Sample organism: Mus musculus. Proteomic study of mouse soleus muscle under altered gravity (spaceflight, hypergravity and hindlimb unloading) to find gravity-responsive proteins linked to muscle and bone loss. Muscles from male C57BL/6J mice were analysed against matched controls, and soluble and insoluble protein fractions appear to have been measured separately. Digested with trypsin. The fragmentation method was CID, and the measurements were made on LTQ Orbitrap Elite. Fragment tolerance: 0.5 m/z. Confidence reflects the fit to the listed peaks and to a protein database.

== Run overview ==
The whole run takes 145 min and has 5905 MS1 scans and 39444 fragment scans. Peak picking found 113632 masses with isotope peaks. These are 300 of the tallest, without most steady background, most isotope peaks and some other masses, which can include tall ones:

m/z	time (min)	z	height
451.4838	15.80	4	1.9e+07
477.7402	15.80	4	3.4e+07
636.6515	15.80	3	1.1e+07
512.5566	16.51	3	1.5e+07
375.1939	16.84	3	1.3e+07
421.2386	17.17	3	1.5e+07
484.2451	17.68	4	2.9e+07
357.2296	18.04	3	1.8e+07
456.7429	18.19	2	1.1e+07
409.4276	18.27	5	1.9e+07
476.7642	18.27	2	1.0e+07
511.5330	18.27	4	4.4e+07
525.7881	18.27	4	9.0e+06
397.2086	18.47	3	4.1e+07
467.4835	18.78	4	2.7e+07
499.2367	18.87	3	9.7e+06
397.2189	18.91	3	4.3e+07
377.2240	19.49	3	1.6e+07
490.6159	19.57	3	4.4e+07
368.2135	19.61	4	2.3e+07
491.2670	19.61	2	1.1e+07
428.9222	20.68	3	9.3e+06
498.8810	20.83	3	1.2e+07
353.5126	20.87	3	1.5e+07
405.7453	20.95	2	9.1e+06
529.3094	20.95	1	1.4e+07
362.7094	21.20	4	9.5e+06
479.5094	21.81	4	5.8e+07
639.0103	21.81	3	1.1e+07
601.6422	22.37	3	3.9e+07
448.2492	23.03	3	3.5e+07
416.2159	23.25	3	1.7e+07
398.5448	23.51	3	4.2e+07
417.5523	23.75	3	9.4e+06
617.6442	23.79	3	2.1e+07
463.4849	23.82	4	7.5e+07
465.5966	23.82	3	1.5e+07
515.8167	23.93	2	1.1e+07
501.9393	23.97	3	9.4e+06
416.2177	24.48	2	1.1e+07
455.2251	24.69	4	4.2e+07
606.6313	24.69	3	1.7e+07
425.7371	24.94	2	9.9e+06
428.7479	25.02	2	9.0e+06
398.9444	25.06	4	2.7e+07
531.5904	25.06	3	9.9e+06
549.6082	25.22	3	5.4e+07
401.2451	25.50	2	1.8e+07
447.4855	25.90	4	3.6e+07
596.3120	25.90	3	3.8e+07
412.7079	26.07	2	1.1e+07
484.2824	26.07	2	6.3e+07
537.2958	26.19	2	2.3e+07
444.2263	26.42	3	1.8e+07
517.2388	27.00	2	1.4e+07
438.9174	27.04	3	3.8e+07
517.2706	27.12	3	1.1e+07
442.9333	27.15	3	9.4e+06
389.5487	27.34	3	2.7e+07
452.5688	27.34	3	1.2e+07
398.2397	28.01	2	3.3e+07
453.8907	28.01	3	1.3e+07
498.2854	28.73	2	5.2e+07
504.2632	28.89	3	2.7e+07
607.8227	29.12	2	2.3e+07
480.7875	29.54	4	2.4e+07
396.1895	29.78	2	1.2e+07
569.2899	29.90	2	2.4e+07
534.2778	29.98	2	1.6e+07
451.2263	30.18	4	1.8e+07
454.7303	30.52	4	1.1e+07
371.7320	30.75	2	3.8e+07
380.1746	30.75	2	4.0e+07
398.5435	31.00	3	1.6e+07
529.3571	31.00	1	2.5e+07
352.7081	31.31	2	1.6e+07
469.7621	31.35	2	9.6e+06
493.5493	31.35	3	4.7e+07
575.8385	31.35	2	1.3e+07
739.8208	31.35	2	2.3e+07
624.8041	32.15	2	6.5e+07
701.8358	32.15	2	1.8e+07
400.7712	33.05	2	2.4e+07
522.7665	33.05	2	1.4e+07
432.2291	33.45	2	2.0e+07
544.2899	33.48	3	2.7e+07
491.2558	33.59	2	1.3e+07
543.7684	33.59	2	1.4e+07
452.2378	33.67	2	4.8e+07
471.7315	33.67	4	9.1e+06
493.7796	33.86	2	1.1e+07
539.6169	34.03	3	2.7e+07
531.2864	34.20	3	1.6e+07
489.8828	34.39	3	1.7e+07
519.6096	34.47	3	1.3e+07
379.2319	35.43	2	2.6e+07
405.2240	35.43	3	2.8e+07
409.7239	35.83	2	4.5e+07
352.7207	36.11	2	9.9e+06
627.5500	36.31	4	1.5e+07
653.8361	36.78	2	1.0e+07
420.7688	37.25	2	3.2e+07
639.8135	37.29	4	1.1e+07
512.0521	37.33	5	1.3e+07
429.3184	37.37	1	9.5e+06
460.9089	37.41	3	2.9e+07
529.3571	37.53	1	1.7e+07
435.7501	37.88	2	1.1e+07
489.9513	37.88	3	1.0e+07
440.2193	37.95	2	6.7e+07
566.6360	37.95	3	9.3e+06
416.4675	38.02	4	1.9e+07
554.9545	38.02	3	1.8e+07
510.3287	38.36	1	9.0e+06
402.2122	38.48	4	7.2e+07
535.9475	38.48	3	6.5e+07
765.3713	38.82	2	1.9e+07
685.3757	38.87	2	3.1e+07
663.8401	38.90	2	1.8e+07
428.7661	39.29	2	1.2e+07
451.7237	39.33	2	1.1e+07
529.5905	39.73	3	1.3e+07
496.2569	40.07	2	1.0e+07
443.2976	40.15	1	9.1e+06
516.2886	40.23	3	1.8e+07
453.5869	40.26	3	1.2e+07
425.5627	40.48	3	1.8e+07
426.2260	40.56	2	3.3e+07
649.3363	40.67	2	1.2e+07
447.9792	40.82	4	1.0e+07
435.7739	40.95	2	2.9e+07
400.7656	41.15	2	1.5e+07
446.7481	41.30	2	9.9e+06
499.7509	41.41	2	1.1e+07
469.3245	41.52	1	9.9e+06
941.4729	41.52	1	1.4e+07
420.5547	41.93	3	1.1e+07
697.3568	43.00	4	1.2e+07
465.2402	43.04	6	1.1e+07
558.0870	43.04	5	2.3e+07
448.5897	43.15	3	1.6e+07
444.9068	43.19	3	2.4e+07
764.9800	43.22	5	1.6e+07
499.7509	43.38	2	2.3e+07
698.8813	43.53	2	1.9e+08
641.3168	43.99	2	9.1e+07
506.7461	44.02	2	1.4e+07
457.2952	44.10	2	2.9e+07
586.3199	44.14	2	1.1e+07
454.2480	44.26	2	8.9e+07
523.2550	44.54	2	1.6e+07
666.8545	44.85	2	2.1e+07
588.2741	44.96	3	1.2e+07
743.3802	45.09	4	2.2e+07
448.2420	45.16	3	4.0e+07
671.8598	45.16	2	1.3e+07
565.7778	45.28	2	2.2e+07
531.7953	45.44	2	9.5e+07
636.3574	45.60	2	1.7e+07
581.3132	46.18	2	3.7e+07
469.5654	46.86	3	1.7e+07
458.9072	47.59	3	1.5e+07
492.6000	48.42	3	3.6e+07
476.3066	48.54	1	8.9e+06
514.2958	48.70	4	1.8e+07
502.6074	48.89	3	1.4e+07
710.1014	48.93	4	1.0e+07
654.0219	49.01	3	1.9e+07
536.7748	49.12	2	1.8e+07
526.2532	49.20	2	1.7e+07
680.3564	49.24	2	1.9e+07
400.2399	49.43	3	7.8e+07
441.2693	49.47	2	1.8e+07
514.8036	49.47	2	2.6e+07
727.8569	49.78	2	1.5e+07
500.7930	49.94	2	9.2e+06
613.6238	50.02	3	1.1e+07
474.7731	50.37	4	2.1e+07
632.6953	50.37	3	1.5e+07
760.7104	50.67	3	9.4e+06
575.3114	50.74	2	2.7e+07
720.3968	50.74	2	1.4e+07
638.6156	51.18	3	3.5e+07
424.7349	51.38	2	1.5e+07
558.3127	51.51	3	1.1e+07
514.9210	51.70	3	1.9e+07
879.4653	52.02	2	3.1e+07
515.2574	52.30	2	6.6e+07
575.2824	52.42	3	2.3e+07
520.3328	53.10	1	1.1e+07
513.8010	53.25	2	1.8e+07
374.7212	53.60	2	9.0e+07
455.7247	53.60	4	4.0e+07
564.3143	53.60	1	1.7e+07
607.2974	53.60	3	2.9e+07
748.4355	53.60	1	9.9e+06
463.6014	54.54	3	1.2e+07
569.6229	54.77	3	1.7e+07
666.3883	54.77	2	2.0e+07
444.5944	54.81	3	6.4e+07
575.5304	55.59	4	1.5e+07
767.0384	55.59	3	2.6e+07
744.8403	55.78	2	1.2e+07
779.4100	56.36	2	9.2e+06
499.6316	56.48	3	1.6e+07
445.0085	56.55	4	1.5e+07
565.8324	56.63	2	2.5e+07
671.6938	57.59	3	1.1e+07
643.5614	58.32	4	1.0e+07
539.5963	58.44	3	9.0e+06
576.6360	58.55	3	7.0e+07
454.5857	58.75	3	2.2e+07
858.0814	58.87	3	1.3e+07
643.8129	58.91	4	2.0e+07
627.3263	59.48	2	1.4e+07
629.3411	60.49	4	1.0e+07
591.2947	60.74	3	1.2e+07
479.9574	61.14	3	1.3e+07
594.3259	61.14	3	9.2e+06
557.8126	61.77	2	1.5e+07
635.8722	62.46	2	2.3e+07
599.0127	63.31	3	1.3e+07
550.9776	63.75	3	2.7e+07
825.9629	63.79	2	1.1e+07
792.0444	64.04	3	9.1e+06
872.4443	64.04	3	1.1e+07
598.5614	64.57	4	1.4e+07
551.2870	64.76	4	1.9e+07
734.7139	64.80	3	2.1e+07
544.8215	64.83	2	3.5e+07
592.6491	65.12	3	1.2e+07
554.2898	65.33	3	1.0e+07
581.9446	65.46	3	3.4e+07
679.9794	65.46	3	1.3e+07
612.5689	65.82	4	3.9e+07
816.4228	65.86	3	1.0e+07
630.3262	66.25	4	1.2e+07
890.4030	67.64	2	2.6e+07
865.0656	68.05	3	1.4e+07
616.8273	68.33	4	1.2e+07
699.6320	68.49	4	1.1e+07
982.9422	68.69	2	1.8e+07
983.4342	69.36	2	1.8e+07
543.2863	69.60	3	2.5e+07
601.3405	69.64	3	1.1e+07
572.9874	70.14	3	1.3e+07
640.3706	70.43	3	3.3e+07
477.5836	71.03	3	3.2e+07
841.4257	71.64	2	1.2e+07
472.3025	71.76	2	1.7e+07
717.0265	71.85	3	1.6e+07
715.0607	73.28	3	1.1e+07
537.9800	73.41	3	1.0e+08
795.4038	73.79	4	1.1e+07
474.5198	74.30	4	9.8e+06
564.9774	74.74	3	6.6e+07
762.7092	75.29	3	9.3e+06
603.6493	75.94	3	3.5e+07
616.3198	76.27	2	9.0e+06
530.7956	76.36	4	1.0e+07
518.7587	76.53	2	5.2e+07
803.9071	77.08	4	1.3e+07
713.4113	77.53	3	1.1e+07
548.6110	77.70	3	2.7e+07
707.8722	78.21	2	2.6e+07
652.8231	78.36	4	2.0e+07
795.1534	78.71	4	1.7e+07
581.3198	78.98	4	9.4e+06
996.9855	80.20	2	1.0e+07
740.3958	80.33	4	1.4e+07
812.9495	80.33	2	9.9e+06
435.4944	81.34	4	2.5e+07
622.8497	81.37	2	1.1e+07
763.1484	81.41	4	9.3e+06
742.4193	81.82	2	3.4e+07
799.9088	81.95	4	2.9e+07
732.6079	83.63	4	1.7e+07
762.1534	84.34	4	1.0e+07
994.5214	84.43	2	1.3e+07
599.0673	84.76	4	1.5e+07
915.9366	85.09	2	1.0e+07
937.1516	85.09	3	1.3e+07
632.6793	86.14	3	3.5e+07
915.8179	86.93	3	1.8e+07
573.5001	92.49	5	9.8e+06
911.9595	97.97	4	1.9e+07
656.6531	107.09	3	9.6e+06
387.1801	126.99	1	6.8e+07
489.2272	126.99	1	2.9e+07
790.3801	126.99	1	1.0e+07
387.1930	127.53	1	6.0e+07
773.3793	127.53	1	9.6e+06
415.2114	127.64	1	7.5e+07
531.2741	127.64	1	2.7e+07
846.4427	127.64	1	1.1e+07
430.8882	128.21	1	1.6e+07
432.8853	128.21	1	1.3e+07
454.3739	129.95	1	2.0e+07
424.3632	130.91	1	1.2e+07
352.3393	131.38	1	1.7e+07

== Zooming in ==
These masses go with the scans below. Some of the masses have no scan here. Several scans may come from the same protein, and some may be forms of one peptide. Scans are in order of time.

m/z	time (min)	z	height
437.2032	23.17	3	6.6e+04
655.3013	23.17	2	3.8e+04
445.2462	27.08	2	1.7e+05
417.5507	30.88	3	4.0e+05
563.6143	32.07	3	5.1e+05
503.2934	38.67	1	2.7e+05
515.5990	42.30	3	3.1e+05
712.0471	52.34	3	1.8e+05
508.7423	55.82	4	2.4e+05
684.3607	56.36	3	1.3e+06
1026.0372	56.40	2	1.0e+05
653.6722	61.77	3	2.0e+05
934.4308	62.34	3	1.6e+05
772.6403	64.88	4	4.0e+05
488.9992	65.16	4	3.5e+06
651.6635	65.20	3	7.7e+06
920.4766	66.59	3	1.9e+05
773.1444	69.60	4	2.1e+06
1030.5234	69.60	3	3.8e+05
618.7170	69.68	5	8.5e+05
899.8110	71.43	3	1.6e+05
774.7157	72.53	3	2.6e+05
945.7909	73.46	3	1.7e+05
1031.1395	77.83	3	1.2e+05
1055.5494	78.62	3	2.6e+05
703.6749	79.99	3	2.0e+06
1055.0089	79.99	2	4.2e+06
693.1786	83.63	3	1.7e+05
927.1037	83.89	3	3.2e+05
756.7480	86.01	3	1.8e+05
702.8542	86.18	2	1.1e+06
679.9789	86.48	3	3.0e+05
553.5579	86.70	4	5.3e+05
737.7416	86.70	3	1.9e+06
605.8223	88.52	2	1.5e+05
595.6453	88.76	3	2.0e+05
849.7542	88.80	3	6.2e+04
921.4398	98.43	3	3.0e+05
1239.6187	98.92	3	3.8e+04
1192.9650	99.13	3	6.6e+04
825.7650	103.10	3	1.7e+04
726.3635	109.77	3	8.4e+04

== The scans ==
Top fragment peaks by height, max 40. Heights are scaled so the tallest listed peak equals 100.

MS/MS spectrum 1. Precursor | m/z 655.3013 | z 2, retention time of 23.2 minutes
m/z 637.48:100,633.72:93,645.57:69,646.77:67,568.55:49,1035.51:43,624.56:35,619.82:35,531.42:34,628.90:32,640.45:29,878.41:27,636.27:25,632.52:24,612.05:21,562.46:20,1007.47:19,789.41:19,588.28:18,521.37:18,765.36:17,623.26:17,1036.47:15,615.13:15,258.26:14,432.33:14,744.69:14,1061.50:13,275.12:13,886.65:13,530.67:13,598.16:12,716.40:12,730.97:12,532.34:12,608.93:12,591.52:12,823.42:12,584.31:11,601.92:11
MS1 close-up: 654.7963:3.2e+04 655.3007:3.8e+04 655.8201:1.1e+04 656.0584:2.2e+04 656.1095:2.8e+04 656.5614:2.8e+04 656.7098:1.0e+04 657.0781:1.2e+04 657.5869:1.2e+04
Fragment ions:
y9^2: 568.55
b9: 1035.51
y7: 878.41
y5: 636.27
y10^2: 612.05
y8: 1007.47
b7: 789.41
y4: 521.37
y6: 765.36
b9 M+1: 1036.47
y2-17: 258.26
b4: 432.33
y2 or a3: 275.12
Potential peptides:
* SSKELEDMN(+0.98)QK, 0.98
From: Troponin I, fast skeletal muscle (Tnni2, P13412)

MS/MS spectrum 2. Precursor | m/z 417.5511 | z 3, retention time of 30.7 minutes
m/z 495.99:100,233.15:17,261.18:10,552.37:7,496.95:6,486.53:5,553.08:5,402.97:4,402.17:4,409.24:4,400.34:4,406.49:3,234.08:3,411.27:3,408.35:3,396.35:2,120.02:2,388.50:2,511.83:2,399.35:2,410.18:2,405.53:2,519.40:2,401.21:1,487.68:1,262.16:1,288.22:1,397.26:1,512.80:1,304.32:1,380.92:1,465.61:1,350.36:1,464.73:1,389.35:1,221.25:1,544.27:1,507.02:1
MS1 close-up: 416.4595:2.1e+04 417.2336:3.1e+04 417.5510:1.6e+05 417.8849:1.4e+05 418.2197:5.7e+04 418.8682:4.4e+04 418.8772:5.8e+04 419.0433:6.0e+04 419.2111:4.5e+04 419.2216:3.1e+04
Fragment ions:
y8^2: 495.99
a2: 233.15
b2: 261.18
y9^2: 552.37
y3: 402.17
Potential peptides:
* FLGDEE(+57.02)TVRK, 0.35
* FLGD(+57.02)EETVRK, 0.15
* FLGDE(+57.02)ETVRK, 0.15
The peaks do not settle the modification site.
From: Phosphoglycerate mutase 2 (Pgam2, O70250) (or a close relative), if the peptide is right

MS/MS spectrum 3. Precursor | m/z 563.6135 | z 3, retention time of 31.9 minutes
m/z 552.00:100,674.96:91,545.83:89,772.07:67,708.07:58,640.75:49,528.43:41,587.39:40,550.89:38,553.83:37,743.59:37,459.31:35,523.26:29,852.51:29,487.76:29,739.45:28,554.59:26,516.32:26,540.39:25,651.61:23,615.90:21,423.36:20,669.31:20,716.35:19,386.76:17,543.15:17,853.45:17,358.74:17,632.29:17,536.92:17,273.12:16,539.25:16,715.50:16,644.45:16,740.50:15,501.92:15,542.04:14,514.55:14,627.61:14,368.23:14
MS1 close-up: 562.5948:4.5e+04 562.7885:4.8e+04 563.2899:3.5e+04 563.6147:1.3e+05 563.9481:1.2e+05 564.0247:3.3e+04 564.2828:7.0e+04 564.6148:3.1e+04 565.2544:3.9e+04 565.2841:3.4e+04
Fragment ions:
y9^2 or b8^2: 552.00
b12^2: 772.07
b11^2: 708.07
y5: 587.39
y4: 459.31
b10^2: 651.61
b9^2: 615.90
b5: 716.35
y6: 715.50
Potential peptides:
* (+57.02)-C(+57.02)KQLEEEQQALQK, 0.30
* C(+57.02)K(+57.02)QLEEEQQALQK, 0.25
* C(+57.02)KQLE(+57.02)EEQQALQK, 0.20
The peaks do not settle the modification site.
From: Tropomyosin beta chain (Tpm2, P58774), if the peptide is right

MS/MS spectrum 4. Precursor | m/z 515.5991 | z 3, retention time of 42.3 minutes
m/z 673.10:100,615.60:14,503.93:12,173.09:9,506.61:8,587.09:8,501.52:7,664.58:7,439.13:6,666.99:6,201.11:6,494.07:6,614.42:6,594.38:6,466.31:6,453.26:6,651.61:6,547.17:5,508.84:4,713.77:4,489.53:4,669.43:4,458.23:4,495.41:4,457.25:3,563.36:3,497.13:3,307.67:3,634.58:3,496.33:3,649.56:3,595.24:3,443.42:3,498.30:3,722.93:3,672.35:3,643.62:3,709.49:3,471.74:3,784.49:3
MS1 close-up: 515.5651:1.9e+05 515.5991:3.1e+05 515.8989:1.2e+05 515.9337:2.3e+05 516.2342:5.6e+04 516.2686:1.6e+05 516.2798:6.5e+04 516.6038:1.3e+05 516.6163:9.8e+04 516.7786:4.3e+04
Fragment ions:
y12^2: 673.10
y11^2: 615.60
y4: 503.93
a2: 173.09
b2: 201.11
y7^2: 466.31
y5-18: 672.35
Potential peptides:
* TVDGPSGKLWR(+0.98)DGR, 0.25
* TVDGPSGKLWRDGR(+0.98), 0.05
The peaks do not settle the modification site.
From: Glyceraldehyde-3-phosphate dehydrogenase (Gapdh, P16858), if the peptide is right

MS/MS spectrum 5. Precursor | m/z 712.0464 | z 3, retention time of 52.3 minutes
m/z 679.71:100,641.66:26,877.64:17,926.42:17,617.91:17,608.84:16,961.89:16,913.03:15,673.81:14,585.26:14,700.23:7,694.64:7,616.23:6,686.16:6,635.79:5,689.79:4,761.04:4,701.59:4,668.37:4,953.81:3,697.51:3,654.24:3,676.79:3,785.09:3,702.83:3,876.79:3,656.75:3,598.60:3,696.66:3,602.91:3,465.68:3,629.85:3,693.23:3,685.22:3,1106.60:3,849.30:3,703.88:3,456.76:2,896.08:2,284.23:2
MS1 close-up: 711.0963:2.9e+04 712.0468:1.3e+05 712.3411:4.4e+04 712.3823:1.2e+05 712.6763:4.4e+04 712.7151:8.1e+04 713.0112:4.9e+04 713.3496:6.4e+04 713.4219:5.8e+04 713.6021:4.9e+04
Fragment ions:
parent-98^3: 679.71
y19^3: 641.66
y17^2: 877.64
y18^2: 926.42
y18^3: 617.91
y19-98^3: 608.84
y19^2 or y20-98^2: 961.89
y18-98^3 or y17^3: 585.26
y5: 654.24
y15^2: 785.09
y9-98^2: 465.68
b12: 1106.60
b3: 284.23
Potential peptides:
* IVAPGKGILAADESTGS(+79.97)IAKR, 0.60
* IVAPGKGILAADES(+79.97)TGSIAKR, 0.20
* IVAPGKGILAADEST(+79.97)GSIAKR, 0.05
The peaks do not settle the modification site.
From: Fructose-bisphosphate aldolase A (Aldoa, P05064)

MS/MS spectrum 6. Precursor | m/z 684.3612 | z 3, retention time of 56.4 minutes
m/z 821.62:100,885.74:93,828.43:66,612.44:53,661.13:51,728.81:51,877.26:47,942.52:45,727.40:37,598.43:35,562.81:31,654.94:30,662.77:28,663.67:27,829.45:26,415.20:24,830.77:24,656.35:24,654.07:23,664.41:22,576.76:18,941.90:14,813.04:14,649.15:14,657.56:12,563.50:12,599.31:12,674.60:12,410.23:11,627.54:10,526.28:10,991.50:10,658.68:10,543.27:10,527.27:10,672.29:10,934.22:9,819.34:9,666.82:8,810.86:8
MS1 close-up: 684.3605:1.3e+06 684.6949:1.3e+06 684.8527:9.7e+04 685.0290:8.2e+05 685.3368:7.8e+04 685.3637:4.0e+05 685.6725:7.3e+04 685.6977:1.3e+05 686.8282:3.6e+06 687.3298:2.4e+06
Fragment ions:
y15^2: 821.62
y16^2: 885.74
y9: 828.43
b10^2: 612.44
y14^2: 728.81
y8: 727.40
b9^2: 562.81
b11^2: 662.77
y9 M+1: 829.45
y5: 415.20
y7: 656.35
y17^2: 941.90
b4: 410.23
y6-17: 526.28
y6: 543.27
b14^2: 819.34
Potential peptides:
* APIQWEERNVTAIQGPGGK, 0.99
From: Isocitrate dehydrogenase [NAD] subunit alpha, mitochondrial (Idh3a, Q9D6R2)

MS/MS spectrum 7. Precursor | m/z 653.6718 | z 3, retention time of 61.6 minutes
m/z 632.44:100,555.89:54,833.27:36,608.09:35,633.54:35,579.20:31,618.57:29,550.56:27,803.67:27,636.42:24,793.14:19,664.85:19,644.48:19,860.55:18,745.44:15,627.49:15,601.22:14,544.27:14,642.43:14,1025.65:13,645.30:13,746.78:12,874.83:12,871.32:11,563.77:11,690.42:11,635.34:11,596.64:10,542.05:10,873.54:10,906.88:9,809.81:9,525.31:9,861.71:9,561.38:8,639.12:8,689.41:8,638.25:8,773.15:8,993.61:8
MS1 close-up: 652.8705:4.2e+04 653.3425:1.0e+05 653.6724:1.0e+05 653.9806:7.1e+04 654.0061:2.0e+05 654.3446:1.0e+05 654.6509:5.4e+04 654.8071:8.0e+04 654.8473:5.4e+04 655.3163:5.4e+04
Fragment ions: no assignments
Potential peptides: unknown

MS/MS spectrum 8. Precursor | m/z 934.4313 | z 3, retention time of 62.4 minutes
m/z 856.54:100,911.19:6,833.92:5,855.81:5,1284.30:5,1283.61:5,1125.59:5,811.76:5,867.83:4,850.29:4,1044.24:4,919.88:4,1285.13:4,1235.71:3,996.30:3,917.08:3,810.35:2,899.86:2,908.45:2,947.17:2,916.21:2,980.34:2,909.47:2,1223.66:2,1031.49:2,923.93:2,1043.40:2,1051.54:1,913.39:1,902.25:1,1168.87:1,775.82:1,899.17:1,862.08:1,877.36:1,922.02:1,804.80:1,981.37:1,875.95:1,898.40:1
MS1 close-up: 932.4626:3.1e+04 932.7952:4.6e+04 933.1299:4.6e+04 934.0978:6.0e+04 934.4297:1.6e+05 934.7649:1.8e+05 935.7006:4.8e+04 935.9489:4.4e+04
Fragment ions:
y6: 810.35
Potential peptides:
* TVHQN(+0.98)SIFHC(+57.02)PTQAQAAVAQC(+57.02)FER, 0.25
* TVHQNSIFHC(+57.02)PTQAQ(+0.98)AAVAQC(+57.02)FER, 0.20
* TVHQNSIFHC(+57.02)PTQ(+0.98)AQAAVAQC(+57.02)FER, 0.15
* TVHQ(+0.98)NSIFHC(+57.02)PTQAQAAVAQC(+57.02)FER, 0.10
The peaks do not settle the modification site.
From: Kynurenine--oxoglutarate transaminase 1 (Kyat1, Q8BTY1), if the peptide is right

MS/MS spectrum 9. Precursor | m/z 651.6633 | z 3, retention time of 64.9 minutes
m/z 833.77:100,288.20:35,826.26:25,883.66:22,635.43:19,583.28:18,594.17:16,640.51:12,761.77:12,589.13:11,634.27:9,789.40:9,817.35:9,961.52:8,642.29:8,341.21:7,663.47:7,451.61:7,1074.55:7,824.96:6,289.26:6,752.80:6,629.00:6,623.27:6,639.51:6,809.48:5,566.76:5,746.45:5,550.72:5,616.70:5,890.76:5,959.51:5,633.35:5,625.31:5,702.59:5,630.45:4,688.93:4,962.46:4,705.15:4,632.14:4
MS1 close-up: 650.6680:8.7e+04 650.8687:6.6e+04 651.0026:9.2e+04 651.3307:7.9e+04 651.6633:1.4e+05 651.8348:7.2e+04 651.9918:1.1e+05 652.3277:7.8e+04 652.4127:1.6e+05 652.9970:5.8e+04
Fragment ions:
b14^2: 833.77
y2: 288.20
y13^2: 826.26
y9^2: 583.28
y10^2: 640.51
y12^2: 761.77
b7: 789.40
y13-18^2 or y13-17^2: 817.35
y5: 663.47
b12^2: 702.59
y11^2: 705.15
Potential peptides:
* SSKELEDMNQKLFDLR, 0.99
From: Troponin I, fast skeletal muscle (Tnni2, P13412)

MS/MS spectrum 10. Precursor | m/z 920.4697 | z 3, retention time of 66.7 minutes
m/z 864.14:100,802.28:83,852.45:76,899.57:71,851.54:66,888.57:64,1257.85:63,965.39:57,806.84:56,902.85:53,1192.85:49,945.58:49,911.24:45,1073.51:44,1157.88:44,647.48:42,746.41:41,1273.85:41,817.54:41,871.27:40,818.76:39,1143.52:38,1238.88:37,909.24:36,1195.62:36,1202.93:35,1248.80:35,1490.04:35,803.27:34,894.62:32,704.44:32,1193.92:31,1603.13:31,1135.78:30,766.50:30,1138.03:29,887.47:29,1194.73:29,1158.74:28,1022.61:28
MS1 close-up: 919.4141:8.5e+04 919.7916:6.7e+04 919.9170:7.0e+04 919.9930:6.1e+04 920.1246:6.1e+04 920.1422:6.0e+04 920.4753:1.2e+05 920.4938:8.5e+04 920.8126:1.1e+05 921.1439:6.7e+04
Fragment ions:
y22^3: 864.14
b14^2: 802.28
y14^2: 851.54
b22^2: 1257.85
b17^2 or y16^2: 965.39
y8: 945.58
b20^2: 1143.52
y21^2: 1238.88
y15^2: 909.24
y19^2: 1138.03
y23^3: 887.47
Potential peptides:
* VALSNMN(+0.98)VIDRKPYPDDENLVEVK, 0.55
* VALSN(+0.98)MNVIDRKPYPDDENLVEVK, 0.25
The peaks do not settle the modification site.
From: Puromycin-sensitive aminopeptidase (Npepps, Q11011), if the peptide is right

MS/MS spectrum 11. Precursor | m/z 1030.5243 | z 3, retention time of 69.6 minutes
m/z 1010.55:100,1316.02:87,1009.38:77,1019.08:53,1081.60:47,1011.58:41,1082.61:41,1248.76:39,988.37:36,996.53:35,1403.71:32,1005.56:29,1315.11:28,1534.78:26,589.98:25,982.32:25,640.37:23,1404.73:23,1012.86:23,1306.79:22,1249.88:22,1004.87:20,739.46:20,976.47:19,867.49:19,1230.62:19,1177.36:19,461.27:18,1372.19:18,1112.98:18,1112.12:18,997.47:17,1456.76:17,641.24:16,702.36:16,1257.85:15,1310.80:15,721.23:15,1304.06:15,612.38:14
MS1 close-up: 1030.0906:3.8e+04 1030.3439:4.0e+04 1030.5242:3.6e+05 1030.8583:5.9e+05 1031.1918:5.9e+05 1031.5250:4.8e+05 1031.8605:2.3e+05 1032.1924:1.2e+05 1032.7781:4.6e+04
Fragment ions:
b10: 1010.55
b11: 1081.60
b10 M+1: 1011.58
b11 M+1: 1082.61
b23-18^2: 1248.76
y8: 996.53
y12: 1403.71
b24^2: 1315.11
y13: 1534.78
b12^2: 589.98
b6: 640.37
y12 M+1: 1404.73
y17^2: 1004.87
y6: 739.46
y7: 867.49
y10-17: 1230.62
y21^2: 1177.36
y4: 461.27
b25^2: 1372.19
b21^2: 1112.12
y8 M+1: 997.47
b14: 1456.76
y12^2: 702.36
b23^2: 1257.85
Potential peptides:
* RVIISAPSADAPMFVMGVNHEKYDNSLK, 0.99
From: Glyceraldehyde-3-phosphate dehydrogenase (Gapdh, P16858)

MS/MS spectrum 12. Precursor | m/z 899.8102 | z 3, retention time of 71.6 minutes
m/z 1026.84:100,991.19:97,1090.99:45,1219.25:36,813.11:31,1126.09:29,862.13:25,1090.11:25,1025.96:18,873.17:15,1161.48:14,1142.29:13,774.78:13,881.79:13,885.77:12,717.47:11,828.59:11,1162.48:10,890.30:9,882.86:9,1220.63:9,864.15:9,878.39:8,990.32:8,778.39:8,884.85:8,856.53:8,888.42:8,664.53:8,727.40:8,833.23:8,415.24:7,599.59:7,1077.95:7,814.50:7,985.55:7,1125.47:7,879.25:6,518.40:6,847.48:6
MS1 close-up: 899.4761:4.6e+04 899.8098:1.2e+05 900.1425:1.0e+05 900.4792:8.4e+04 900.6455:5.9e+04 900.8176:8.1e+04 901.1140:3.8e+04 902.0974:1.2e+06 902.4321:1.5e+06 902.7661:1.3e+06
Compared with scan 6, this peptide measures about 646.35 Da heavier. The peaks in common include that scan's y5 and y8. Shifted by that mass, divided by the ion's charge: that scan's b14^2 to 1142.29 (b20^2 here).
Fragment ions:
y19^2: 1026.84
y18^2: 991.19
y20^2: 1090.99
y23^2 or b22^2: 1219.25
y21^2: 1126.09
y24^3: 862.13
y22^2 or b21-18^2: 1161.48
b20^2: 1142.29
y22^3 or b21-18^3: 774.78
y16^2 or b15^2: 885.77
b7: 717.47
y9 or b14^2: 828.59
y13^2: 664.53
y8: 727.40
y5: 415.24
b19^2: 1077.95
b8: 814.50
b5: 518.40
Potential peptides:
* IFDAAKAPIQWEERN(+0.98)VTAIQGPGGK, 0.65
* IFDAAKAPIQ(+0.98)WEERNVTAIQGPGGK, 0.15
The peaks do not settle the modification site.
From: Isocitrate dehydrogenase [NAD] subunit alpha, mitochondrial (Idh3a, Q9D6R2), if the peptide is right

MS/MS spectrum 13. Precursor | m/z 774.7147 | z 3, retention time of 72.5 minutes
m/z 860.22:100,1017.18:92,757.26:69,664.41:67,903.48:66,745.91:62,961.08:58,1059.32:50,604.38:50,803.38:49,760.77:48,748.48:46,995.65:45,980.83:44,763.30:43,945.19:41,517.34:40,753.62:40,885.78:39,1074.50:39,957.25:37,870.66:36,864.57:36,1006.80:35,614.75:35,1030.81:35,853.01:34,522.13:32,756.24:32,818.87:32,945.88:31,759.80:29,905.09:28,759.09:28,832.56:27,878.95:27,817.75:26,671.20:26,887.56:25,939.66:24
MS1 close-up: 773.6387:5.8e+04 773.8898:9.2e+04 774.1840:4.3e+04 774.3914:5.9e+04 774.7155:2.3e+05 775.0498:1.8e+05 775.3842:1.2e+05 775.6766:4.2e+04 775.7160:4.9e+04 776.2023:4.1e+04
Fragment ions:
b17^2: 860.22
b20^2: 1017.18
b14^2: 664.41
b18^2: 903.48
b15^2: 745.91
y5: 604.38
b16^2: 803.38
y8: 995.65
y4: 517.34
b21^2: 1074.50
b13^2: 614.75
b11^2: 522.13
y7: 832.56
Potential peptides:
* (+57.02)-RGTGGVDTAAVADVYDISNIDR, 0.30
From: Creatine kinase S-type, mitochondrial (Ckmt2, Q6P8J7), if the peptide is right

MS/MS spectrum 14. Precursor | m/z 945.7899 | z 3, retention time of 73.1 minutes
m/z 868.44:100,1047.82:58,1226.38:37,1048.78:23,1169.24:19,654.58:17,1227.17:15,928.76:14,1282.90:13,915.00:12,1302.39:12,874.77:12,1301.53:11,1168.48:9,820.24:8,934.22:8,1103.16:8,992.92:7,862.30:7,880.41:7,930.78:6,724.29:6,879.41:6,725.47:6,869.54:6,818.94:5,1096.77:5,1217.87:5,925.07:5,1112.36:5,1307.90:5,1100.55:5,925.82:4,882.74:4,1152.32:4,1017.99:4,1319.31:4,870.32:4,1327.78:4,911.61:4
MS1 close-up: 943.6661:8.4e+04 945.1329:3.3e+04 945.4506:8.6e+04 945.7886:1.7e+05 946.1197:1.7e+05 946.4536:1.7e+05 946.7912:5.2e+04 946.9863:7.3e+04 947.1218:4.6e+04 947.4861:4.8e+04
Fragment ions:
y19^2: 1047.82
y22^2: 1226.38
y12^2: 654.58
y23^2: 1282.90
y21^2: 1168.48
y15^2: 820.24
y8: 880.41
b7-18: 724.29
b19-18^2: 1017.99
Potential peptides:
* EAALN(+0.98)NQPMQVMAEPSNEPAPALFHK, 0.25
* EAALNNQ(+0.98)PMQVMAEPSNEPAPALFHK, 0.20
* EAALNNQPMQ(+0.98)VMAEPSNEPAPALFHK, 0.15
* EAALNN(+0.98)QPMQVMAEPSNEPAPALFHK, 0.15
The peaks do not settle the modification site.
From: Histone-lysine N-methyltransferase Smyd1 (Smyd1, P97443), if the peptide is right

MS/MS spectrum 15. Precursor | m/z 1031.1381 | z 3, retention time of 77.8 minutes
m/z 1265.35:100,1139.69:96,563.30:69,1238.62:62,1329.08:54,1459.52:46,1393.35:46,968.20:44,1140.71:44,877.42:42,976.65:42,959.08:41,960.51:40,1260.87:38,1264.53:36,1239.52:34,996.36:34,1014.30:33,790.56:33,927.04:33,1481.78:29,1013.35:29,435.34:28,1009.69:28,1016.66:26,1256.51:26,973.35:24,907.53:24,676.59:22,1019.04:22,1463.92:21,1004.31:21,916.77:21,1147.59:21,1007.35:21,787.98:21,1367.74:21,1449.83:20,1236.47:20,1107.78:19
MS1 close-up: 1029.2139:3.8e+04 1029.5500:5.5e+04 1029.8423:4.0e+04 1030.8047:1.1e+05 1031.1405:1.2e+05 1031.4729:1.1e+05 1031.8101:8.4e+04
Fragment ions:
y9: 1139.69
y4: 563.30
y10: 1238.62
b23^2: 1329.08
b24^2: 1393.35
y9 M+1: 1140.71
y7: 877.42
b17^2: 976.65
b11: 1260.87
b22^2: 1264.53
y10 M+1: 1239.52
y6: 790.56
b16^2: 927.04
y12: 1481.78
y3: 435.34
b9: 1016.66
y5: 676.59
b10: 1147.59
y11: 1367.74
b25-18^2: 1449.83
b19^2: 1107.78
Potential peptides:
* LKEAQNTC(+57.02)AMLTTFNEVDM(+15.99)SNIQEMR selected as M+1, 0.90
From: Dihydrolipoyllysine-residue succinyltransferase component of 2-oxoglutarate dehydrogenase complex, mitochondrial (Dlst, Q9D2G2)

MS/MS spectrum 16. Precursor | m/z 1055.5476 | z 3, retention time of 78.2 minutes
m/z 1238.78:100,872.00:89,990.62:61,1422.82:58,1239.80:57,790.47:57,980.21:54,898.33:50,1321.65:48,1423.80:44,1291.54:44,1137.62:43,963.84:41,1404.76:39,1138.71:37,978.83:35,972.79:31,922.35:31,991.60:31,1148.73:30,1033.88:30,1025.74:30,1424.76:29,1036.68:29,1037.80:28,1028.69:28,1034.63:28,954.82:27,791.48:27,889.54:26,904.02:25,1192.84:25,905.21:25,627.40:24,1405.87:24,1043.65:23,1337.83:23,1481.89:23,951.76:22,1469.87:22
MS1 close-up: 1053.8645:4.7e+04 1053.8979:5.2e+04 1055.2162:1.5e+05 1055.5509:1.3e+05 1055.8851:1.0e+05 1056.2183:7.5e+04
Fragment ions: no assignments
Potential peptides: unassigned

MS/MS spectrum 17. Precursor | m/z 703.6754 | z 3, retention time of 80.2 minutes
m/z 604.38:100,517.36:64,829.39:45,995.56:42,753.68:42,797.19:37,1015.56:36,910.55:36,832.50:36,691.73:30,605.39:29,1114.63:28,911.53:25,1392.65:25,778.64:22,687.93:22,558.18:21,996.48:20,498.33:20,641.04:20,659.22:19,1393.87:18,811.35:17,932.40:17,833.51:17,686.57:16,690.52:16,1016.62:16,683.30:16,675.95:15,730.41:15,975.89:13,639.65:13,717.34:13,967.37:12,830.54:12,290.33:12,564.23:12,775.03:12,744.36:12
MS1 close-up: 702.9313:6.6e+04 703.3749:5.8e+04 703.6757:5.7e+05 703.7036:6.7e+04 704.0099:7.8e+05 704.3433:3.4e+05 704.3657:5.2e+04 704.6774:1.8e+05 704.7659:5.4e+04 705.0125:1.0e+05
Fragment ions:
y5: 604.38
y4: 517.36
b10: 829.39
y8: 995.56
b16^2: 753.68
b17^2: 797.19
b12: 1015.56
b19^2: 910.55
y7: 832.50
b13: 1114.63
b15: 1392.65
b15-18^2: 687.93
b13^2: 558.18
y8 M+1: 996.48
y8^2: 498.33
y11^2: 641.04
y7 M+1: 833.51
y12^2: 690.52
b12 M+1: 1016.62
b9: 730.41
y19^2: 975.89
b14^2: 639.65
b10 M+1: 830.54
y2: 290.33
b16-18^2: 744.36
Potential peptides:
* GTGGVDTAAVADVYDISNIDR, 0.99
From: Creatine kinase S-type, mitochondrial (Ckmt2, Q6P8J7)

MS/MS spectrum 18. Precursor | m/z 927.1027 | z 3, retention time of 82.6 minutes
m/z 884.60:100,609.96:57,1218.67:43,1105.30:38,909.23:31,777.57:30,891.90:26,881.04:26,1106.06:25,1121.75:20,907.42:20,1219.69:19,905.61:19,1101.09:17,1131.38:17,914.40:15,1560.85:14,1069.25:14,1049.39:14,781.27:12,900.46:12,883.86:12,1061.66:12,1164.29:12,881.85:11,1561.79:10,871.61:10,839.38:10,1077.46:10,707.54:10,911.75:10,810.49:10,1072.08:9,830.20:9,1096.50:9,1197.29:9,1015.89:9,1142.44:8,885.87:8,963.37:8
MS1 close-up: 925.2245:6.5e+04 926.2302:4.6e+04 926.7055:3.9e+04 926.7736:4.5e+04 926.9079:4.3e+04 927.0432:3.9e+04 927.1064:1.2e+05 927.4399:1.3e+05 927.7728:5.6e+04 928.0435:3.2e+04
Fragment ions:
y11^2: 609.96
y11: 1218.67
y8: 909.23
y10: 1121.75
y11 M+1: 1219.69
b13: 1560.85
b13^2: 781.27
b13 M+1: 1561.79
b12^2: 707.54
y7: 810.49
Potential peptides:
* FSKEEIDQM(+15.99)FAAFPPDVTGNLDYK selected as M+1, 0.50
* FSKEEIDQ(+0.98)M(+15.99)FAAFPPDVTGNLDYK, 0.05
Deamidation and a 13C precursor both add about 1 Da.
From: Myosin regulatory light chain 2, ventricular/cardiac muscle isoform (Myl2, P51667), if the peptide is right

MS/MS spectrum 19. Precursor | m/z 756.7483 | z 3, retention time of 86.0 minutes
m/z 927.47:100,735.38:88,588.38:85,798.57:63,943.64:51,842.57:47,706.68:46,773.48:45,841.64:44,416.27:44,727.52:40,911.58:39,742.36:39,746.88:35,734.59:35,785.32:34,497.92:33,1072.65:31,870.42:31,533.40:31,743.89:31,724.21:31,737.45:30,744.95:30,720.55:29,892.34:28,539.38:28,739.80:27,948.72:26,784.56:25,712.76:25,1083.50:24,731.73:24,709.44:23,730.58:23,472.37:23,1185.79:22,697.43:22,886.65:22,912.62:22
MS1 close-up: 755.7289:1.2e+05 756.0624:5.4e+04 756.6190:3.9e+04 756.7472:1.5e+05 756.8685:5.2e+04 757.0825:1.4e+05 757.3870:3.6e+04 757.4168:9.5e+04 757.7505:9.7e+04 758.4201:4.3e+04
Fragment ions:
b17^2: 927.47
y6: 588.38
b7: 798.57
y9: 943.64
y7: 773.48
y4: 416.27
b6: 727.52
b8: 911.58
y10: 1072.65
b10: 1083.50
b6-18: 709.44
y9^2: 472.37
y11: 1185.79
y8: 886.65
b8 M+1: 912.62
Potential peptides:
* REVENVAITALEGLK(+57.02)GDLAGR, 0.65
* REVENVAITALEGLKGD(+57.02)LAGR, 0.05
The peaks do not settle the modification site.
From: Creatine kinase S-type, mitochondrial (Ckmt2, Q6P8J7), if the peptide is right

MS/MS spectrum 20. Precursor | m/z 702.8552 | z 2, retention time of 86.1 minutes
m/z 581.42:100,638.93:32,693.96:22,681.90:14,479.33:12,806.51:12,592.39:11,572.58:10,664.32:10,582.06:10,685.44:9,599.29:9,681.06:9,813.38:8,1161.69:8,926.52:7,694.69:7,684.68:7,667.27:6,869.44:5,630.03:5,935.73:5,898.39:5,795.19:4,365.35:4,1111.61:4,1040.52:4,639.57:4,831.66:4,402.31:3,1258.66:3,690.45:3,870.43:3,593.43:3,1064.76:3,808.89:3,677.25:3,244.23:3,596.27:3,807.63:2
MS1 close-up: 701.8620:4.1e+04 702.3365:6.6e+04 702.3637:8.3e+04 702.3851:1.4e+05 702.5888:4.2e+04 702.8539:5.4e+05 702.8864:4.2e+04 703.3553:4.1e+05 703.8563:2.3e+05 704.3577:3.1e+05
Fragment ions:
y10^2: 581.42
y11^2: 638.93
parent-18^2: 693.96
y4: 479.33
y7: 806.51
y5: 592.39
y10-18^2: 572.58
b6: 599.29
b8: 813.38
y10: 1161.69
b9: 926.52
y8: 935.73
y3: 365.35
b11: 1111.61
b10: 1040.52
y5 M+1: 593.43
y9: 1064.76
b3: 244.23
y7 M+1: 807.63
Potential peptides:
* GADPEETILNAFK, 0.99
From: Myosin regulatory light chain 2, ventricular/cardiac muscle isoform (Myl2, P51667)

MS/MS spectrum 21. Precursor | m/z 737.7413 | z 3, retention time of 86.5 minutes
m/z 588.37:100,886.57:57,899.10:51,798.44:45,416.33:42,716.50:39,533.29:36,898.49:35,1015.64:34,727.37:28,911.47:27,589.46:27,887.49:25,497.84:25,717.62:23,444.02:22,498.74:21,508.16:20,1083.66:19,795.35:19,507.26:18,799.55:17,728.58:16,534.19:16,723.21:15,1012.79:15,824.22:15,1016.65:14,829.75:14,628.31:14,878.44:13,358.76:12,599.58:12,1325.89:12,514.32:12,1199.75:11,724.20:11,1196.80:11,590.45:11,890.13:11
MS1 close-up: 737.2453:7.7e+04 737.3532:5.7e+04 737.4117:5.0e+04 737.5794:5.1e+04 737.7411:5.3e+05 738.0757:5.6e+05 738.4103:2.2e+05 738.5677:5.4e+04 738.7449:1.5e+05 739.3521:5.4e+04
Fragment ions:
y6: 588.37
y9: 886.57
b7: 798.44
y4: 416.33
y7: 716.50
b10-18^2: 533.29
b17^2: 898.49
y10: 1015.64
b6: 727.37
b8: 911.47
y6 M+1: 589.46
y9 M+1: 887.49
y7 M+1: 717.62
y9^2: 444.02
y10^2: 508.16
b10: 1083.66
b7 M+1: 799.55
y10 M+1: 1016.65
b5: 628.31
y7^2: 358.76
b12: 1325.89
b4: 514.32
y12: 1199.75
b11: 1196.80
Potential peptides:
* REVENVAITALEGLKGDLAGR, 0.99
From: Creatine kinase S-type, mitochondrial (Ckmt2, Q6P8J7)

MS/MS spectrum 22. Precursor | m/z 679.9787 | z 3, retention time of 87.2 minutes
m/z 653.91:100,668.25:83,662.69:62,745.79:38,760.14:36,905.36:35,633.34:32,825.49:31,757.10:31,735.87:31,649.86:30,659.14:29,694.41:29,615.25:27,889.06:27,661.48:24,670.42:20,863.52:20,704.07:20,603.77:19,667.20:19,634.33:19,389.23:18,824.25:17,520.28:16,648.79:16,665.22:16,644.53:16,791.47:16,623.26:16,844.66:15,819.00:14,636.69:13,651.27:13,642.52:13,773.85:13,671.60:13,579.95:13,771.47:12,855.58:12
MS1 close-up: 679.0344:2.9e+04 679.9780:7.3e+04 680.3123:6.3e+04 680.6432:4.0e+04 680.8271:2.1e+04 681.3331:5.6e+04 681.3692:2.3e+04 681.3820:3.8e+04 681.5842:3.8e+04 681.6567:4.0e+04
Fragment ions:
b12^2: 668.25
b14^2: 760.14
y6: 633.34
b15^2: 825.49
b13-18^2: 694.41
b11-18^2 or y6-18: 615.25
y14^2: 661.48
y4: 389.23
y5: 520.28
y8: 791.47
b10-18^2: 579.95
Potential peptides:
* (+57.02)-YFDSFGDLSSASAIMGNAK, 0.35
From: Beta-globin (Hbb-bs, A8DUK4), if the peptide is right

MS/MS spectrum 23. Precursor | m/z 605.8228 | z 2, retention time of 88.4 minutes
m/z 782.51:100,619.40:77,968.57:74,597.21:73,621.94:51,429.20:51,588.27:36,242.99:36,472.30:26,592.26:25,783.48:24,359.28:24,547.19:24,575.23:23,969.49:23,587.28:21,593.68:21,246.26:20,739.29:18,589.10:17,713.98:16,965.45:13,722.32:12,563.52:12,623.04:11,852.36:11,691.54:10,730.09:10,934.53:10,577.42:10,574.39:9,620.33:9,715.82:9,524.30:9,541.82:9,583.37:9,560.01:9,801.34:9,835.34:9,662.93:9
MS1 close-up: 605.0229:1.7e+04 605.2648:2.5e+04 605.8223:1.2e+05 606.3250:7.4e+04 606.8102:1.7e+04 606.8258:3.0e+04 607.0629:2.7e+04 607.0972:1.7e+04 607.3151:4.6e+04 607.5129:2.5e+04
Fragment ions:
y6: 782.51
y5: 619.40
y7: 968.57
parent-18^2: 597.21
b3: 429.20
b2: 242.99
y4: 472.30
b4: 592.26
y6 M+1: 783.48
y3: 359.28
b4-17: 575.23
y7 M+1: 969.49
y2: 246.26
b5: 739.29
b7: 965.45
b5-17: 722.32
b6: 852.36
y5 M+1: 620.33
y8^2: 541.82
b6-17: 835.34
Potential peptides:
* (+57.02)-ANWYFLLAR, 0.70
From: Medium-chain specific acyl-CoA dehydrogenase, mitochondrial (Acadm, P45952), if the peptide is right

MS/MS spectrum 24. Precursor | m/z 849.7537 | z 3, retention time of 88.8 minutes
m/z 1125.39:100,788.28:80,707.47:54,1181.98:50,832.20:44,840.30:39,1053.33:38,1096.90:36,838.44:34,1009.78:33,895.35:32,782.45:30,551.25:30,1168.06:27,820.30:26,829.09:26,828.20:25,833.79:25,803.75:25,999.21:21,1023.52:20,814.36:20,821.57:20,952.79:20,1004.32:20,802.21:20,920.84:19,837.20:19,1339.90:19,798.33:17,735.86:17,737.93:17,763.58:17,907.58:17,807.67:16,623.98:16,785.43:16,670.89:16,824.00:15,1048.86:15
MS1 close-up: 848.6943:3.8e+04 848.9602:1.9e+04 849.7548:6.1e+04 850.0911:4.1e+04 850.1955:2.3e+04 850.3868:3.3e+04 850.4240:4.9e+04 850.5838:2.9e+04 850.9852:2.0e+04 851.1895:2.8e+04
Fragment ions:
y20^2: 1125.39
y21^3: 788.28
y21^2: 1181.98
y18^2: 1053.33
y19^2: 1096.90
y17^2: 1009.78
y15^2: 895.35
y16^2: 952.79
y14^2: 802.21
y13^2: 737.93
y11^2: 623.98
Potential peptides:
* GQLGSSNDWQLDPTELASKFTPR, 0.99
From: Kynurenine--oxoglutarate transaminase 1 (Kyat1, Q8BTY1)

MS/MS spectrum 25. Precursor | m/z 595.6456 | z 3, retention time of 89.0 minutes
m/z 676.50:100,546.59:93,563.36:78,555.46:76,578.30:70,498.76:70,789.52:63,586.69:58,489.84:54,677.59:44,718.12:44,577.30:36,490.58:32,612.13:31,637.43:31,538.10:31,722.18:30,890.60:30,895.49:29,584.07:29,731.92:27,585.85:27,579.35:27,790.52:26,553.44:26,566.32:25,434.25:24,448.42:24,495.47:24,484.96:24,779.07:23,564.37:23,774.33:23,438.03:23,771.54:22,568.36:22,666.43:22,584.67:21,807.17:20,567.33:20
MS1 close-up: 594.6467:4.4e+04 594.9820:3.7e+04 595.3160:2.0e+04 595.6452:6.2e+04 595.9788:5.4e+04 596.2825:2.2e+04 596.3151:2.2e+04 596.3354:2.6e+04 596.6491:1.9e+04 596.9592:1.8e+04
Fragment ions:
y6: 676.50
y5: 563.36
b11^2: 555.46
b10^2: 498.76
y7: 789.52
y6 M+1: 677.59
b12^2: 612.13
y13^2: 722.18
y8: 890.60
b9: 895.49
y7 M+1: 790.52
b9^2: 448.42
y5 M+1: 564.37
y7-18: 771.54
y15^2: 807.17
Potential peptides:
* N(+0.98)GGLGHMNITLLSDITK, 0.45
* NGGLGHMN(+0.98)ITLLSDITK, 0.40
The peaks do not settle the modification site.
From: Thioredoxin-dependent peroxide reductase, mitochondrial (Prdx3, P20108)

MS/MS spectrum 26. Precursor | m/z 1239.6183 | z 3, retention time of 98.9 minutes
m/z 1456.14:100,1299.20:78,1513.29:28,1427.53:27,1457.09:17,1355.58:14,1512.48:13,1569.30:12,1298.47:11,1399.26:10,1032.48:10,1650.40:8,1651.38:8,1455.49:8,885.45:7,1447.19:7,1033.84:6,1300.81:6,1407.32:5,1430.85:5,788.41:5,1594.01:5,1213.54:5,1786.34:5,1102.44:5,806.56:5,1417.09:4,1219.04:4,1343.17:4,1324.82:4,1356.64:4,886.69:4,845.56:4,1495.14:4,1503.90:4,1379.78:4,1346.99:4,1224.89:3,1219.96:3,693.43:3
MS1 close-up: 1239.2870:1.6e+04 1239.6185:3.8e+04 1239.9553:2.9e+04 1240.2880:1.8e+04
Fragment ions:
y28^2: 1456.14
y24^2: 1299.20
y27^2: 1427.53
y25^2: 1355.58
y29^2: 1512.48
y30^2: 1569.30
y26^2: 1399.26
y10: 1032.48
y9: 885.45
y28-18^2: 1447.19
b7-18: 788.41
b11-18: 1102.44
b7: 806.56
b25^2: 1343.17
b8-18: 845.56
y29-18^2: 1503.90
b6: 693.43
Potential peptides:
* ESSIYLIGGSIPEEDAGKLYN(+0.98)TC(+57.02)SVFGPDGSLLVK, 0.55
From: Omega-amidase NIT2 (Nit2, Q9JHW2), if the peptide is right

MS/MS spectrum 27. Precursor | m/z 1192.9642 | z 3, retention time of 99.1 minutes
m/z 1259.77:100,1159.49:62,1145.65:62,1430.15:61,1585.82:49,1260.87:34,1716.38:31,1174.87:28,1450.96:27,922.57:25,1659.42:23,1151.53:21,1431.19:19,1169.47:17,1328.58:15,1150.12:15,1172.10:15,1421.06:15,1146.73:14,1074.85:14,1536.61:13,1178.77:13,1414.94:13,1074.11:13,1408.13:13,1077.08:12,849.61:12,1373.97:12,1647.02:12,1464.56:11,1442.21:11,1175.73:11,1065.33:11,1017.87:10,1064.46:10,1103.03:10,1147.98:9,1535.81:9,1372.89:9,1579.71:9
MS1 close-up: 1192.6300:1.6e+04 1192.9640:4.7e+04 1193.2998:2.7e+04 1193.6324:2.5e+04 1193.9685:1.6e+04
Fragment ions:
y12: 1259.77
b23^2: 1159.49
y11: 1145.65
y14: 1430.15
b32^2: 1585.82
y12 M+1: 1260.87
b29^2: 1450.96
b8: 922.57
b33^2: 1659.42
y14 M+1: 1431.19
y27^2: 1328.58
y11 M+1: 1146.73
b21^2: 1074.85
b31^2: 1536.61
y8: 849.61
b16: 1647.02
y29^2 or b29-18^2: 1442.21
b22^2: 1103.03
y13: 1372.89
Potential peptides:
* FAAEEFKVPAATSAIITN(+0.98)DGIGINPAQTAGNVFLK, 0.50
* FAAEEFKVPAATSAIITNDGIGINPAQTAGNVFLK selected as M+1, 0.25
From: Ubiquitin-fold modifier 1 (Ufm1, P61961), if the peptide is right

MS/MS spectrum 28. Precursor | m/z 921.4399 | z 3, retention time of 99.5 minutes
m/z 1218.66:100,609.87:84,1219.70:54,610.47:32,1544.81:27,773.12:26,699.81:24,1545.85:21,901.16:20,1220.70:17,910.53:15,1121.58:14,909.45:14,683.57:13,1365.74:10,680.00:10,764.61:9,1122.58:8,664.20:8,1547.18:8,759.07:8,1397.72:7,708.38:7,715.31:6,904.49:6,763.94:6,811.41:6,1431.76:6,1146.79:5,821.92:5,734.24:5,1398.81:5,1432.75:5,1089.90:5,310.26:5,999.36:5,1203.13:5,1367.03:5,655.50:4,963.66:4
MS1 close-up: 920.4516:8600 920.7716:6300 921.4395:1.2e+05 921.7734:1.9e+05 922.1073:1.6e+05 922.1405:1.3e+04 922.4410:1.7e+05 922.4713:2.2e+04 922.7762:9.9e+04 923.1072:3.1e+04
Fragment ions:
y11: 1218.66
y11^2: 609.87
y11 M+1: 1219.70
b13: 1544.81
b13^2: 773.12
b12^2: 699.81
b13 M+1: 1545.85
y10: 1121.58
y8: 909.45
y12^2: 683.57
y12: 1365.74
y10 M+1: 1122.58
b11^2: 664.20
b12: 1397.72
b13-18^2: 763.94
b12 M+1: 1398.81
y2: 310.26
Potential peptides:
* FSKEEIDQMFAAFPPDVTGNLDYK, 0.90
From: Myosin regulatory light chain 2, ventricular/cardiac muscle isoform (Myl2, P51667)

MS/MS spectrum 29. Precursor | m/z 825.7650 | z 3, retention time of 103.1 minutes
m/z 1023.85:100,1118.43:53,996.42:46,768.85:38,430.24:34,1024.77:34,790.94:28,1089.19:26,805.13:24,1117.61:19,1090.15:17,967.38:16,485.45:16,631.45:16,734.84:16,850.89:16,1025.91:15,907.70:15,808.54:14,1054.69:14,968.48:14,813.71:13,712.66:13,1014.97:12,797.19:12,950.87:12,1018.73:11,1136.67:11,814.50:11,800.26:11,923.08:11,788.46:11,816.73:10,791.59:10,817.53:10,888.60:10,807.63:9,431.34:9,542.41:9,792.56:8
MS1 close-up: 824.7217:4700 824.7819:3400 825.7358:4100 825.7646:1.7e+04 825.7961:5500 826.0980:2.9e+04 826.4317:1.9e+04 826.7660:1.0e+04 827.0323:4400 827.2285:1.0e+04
Fragment ions:
b18^2: 1023.85
y17^2: 996.42
y4: 430.24
y19^2: 1089.19
y20^2: 1117.61
b5: 485.45
b10: 1054.69
b20^2: 1136.67
y21^3: 788.46
y7: 791.59
y4 M+1: 431.34
Potential peptides:
* LKGADPEETILNAFK(+57.02)VFDPEGK, 0.15
* LKGADPEETILNAFKVFD(+57.02)PEGK, 0.05
* (+57.02)-LKGADPEETILNAFKVFDPEGK, 0.05
The peaks do not settle the modification site.
From: Myosin regulatory light chain 2, ventricular/cardiac muscle isoform (Myl2, P51667), if the peptide is right

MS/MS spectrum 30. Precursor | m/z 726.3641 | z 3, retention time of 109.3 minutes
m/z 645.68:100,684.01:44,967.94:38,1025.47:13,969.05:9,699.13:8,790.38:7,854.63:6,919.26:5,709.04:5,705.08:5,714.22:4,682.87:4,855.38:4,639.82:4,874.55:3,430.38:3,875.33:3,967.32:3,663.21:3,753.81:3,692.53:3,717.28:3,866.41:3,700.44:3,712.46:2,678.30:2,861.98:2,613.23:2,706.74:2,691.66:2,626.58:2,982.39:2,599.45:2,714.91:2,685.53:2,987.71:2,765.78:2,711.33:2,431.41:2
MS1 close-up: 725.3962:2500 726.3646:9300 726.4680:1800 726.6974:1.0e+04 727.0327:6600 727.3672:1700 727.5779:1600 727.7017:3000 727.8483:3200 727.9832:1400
Compared with scan 20, the neutral mass is about 772.37 Da heavier. The peaks in common include that scan's b6. Moved by the same mass, divided by the ion's charge: that scan's y10^2 to 967.94 (y17^2 here), y11^2 to 1025.47 (y18^2 here).
Fragment ions:
y17^3: 645.68
y18^3: 684.01
y17^2: 967.94
y18^2: 1025.47
y15^2: 854.63
y16^2: 919.26
b16^2: 874.55
y4: 430.38
y6: 692.53
b7: 700.44
y11^2: 626.58
b6: 599.45
Potential peptides:
* GADPEETILNAFKVFDPEGK, 0.90
From: Myosin regulatory light chain 2, ventricular/cardiac muscle isoform (Myl2, P51667)

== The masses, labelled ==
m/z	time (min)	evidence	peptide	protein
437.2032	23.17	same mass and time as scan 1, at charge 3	SSKELEDMN(+0.98)QK	Tnni2
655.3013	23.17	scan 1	SSKELEDMN(+0.98)QK	Tnni2
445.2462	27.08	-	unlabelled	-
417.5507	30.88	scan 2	FLGDEE(+57.02)TVRK (only a guess)	Pgam2 (or a close relative), if the peptide is right
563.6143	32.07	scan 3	(+57.02)-C(+57.02)KQLEEEQQALQK (only a guess)	Tpm2, if the peptide is right
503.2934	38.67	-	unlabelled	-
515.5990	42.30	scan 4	TVDGPSGKLWR(+0.98)DGR (only a guess)	Gapdh, if the peptide is right
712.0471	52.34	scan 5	IVAPGKGILAADESTGS(+79.97)IAKR (site uncertain)	Aldoa
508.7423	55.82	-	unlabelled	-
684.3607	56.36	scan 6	APIQWEERNVTAIQGPGGK	Idh3a
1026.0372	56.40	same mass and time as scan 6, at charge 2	APIQWEERNVTAIQGPGGK	Idh3a
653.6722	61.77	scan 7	unlabelled	-
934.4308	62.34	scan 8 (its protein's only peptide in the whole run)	TVHQN(+0.98)SIFHC(+57.02)PTQAQAAVAQC(+57.02)FER (only a guess)	Kyat1, if the peptide is right (rests on one peptide)
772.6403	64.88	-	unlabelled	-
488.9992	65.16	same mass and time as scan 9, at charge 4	SSKELEDMNQKLFDLR	Tnni2
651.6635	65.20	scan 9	SSKELEDMNQKLFDLR	Tnni2
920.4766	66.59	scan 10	VALSNMN(+0.98)VIDRKPYPDDENLVEVK (uncertain)	Npepps, if the peptide is right
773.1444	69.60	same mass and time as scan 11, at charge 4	RVIISAPSADAPMFVMGVNHEKYDNSLK	Gapdh
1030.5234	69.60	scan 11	RVIISAPSADAPMFVMGVNHEKYDNSLK	Gapdh
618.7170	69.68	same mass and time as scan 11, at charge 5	RVIISAPSADAPMFVMGVNHEKYDNSLK	Gapdh
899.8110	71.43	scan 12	IFDAAKAPIQWEERN(+0.98)VTAIQGPGGK (uncertain)	Idh3a, if the peptide is right
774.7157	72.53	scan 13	(+57.02)-RGTGGVDTAAVADVYDISNIDR (only a guess)	Ckmt2, if the peptide is right
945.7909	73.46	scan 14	EAALN(+0.98)NQPMQVMAEPSNEPAPALFHK (only a guess)	Smyd1, if the peptide is right
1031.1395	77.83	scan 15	LKEAQNTC(+57.02)AMLTTFNEVDM(+15.99)SNIQEMR selected as M+1	Dlst
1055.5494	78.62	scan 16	unlabelled	-
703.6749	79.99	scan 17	GTGGVDTAAVADVYDISNIDR	Ckmt2
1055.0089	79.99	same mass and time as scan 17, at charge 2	GTGGVDTAAVADVYDISNIDR	Ckmt2
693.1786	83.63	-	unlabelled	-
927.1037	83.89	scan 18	FSKEEIDQM(+15.99)FAAFPPDVTGNLDYK selected as M+1 (uncertain)	Myl2, if the peptide is right
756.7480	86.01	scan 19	REVENVAITALEGLK(+57.02)GDLAGR (uncertain)	Ckmt2, if the peptide is right
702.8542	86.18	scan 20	GADPEETILNAFK	Myl2
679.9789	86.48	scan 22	(+57.02)-YFDSFGDLSSASAIMGNAK (only a guess)	Hbb-bs, if the peptide is right
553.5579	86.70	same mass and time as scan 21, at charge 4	REVENVAITALEGLKGDLAGR	Ckmt2
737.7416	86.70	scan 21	REVENVAITALEGLKGDLAGR	Ckmt2
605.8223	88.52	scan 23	(+57.02)-ANWYFLLAR (uncertain)	Acadm, if the peptide is right
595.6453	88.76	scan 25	N(+0.98)GGLGHMNITLLSDITK (site uncertain)	Prdx3
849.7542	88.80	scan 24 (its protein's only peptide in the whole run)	GQLGSSNDWQLDPTELASKFTPR	Kyat1 (rests on one peptide)
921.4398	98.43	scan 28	FSKEEIDQMFAAFPPDVTGNLDYK	Myl2
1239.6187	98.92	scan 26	ESSIYLIGGSIPEEDAGKLYN(+0.98)TC(+57.02)SVFGPDGSLLVK (uncertain)	Nit2, if the peptide is right
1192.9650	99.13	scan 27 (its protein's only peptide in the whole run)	FAAEEFKVPAATSAIITN(+0.98)DGIGINPAQTAGNVFLK (uncertain)	Ufm1, if the peptide is right (rests on one peptide)
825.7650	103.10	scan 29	LKGADPEETILNAFK(+57.02)VFDPEGK (only a guess)	Myl2, if the peptide is right
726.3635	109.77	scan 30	GADPEETILNAFKVFDPEGK	Myl2

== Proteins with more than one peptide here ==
- Scans 1 and 9: 2 peptides of Troponin I, fast skeletal muscle (Tnni2, P13412). These scans cover residues 89-104 of its 182 residues.
- Scans 17 and 21: 2 peptides of Creatine kinase S-type, mitochondrial (Ckmt2, Q6P8J7). These scans cover residues 186-206 and 355-375 of its 419 residues. Scans 13 and 19 may belong here too.
- Scans 20, 28 and 30: 3 peptides of Myosin regulatory light chain 2, ventricular/cardiac muscle isoform (Myl2, P51667). These scans cover residues 92-111 and 130-153 of its 166 residues. Scans 18 and 29 may belong here too.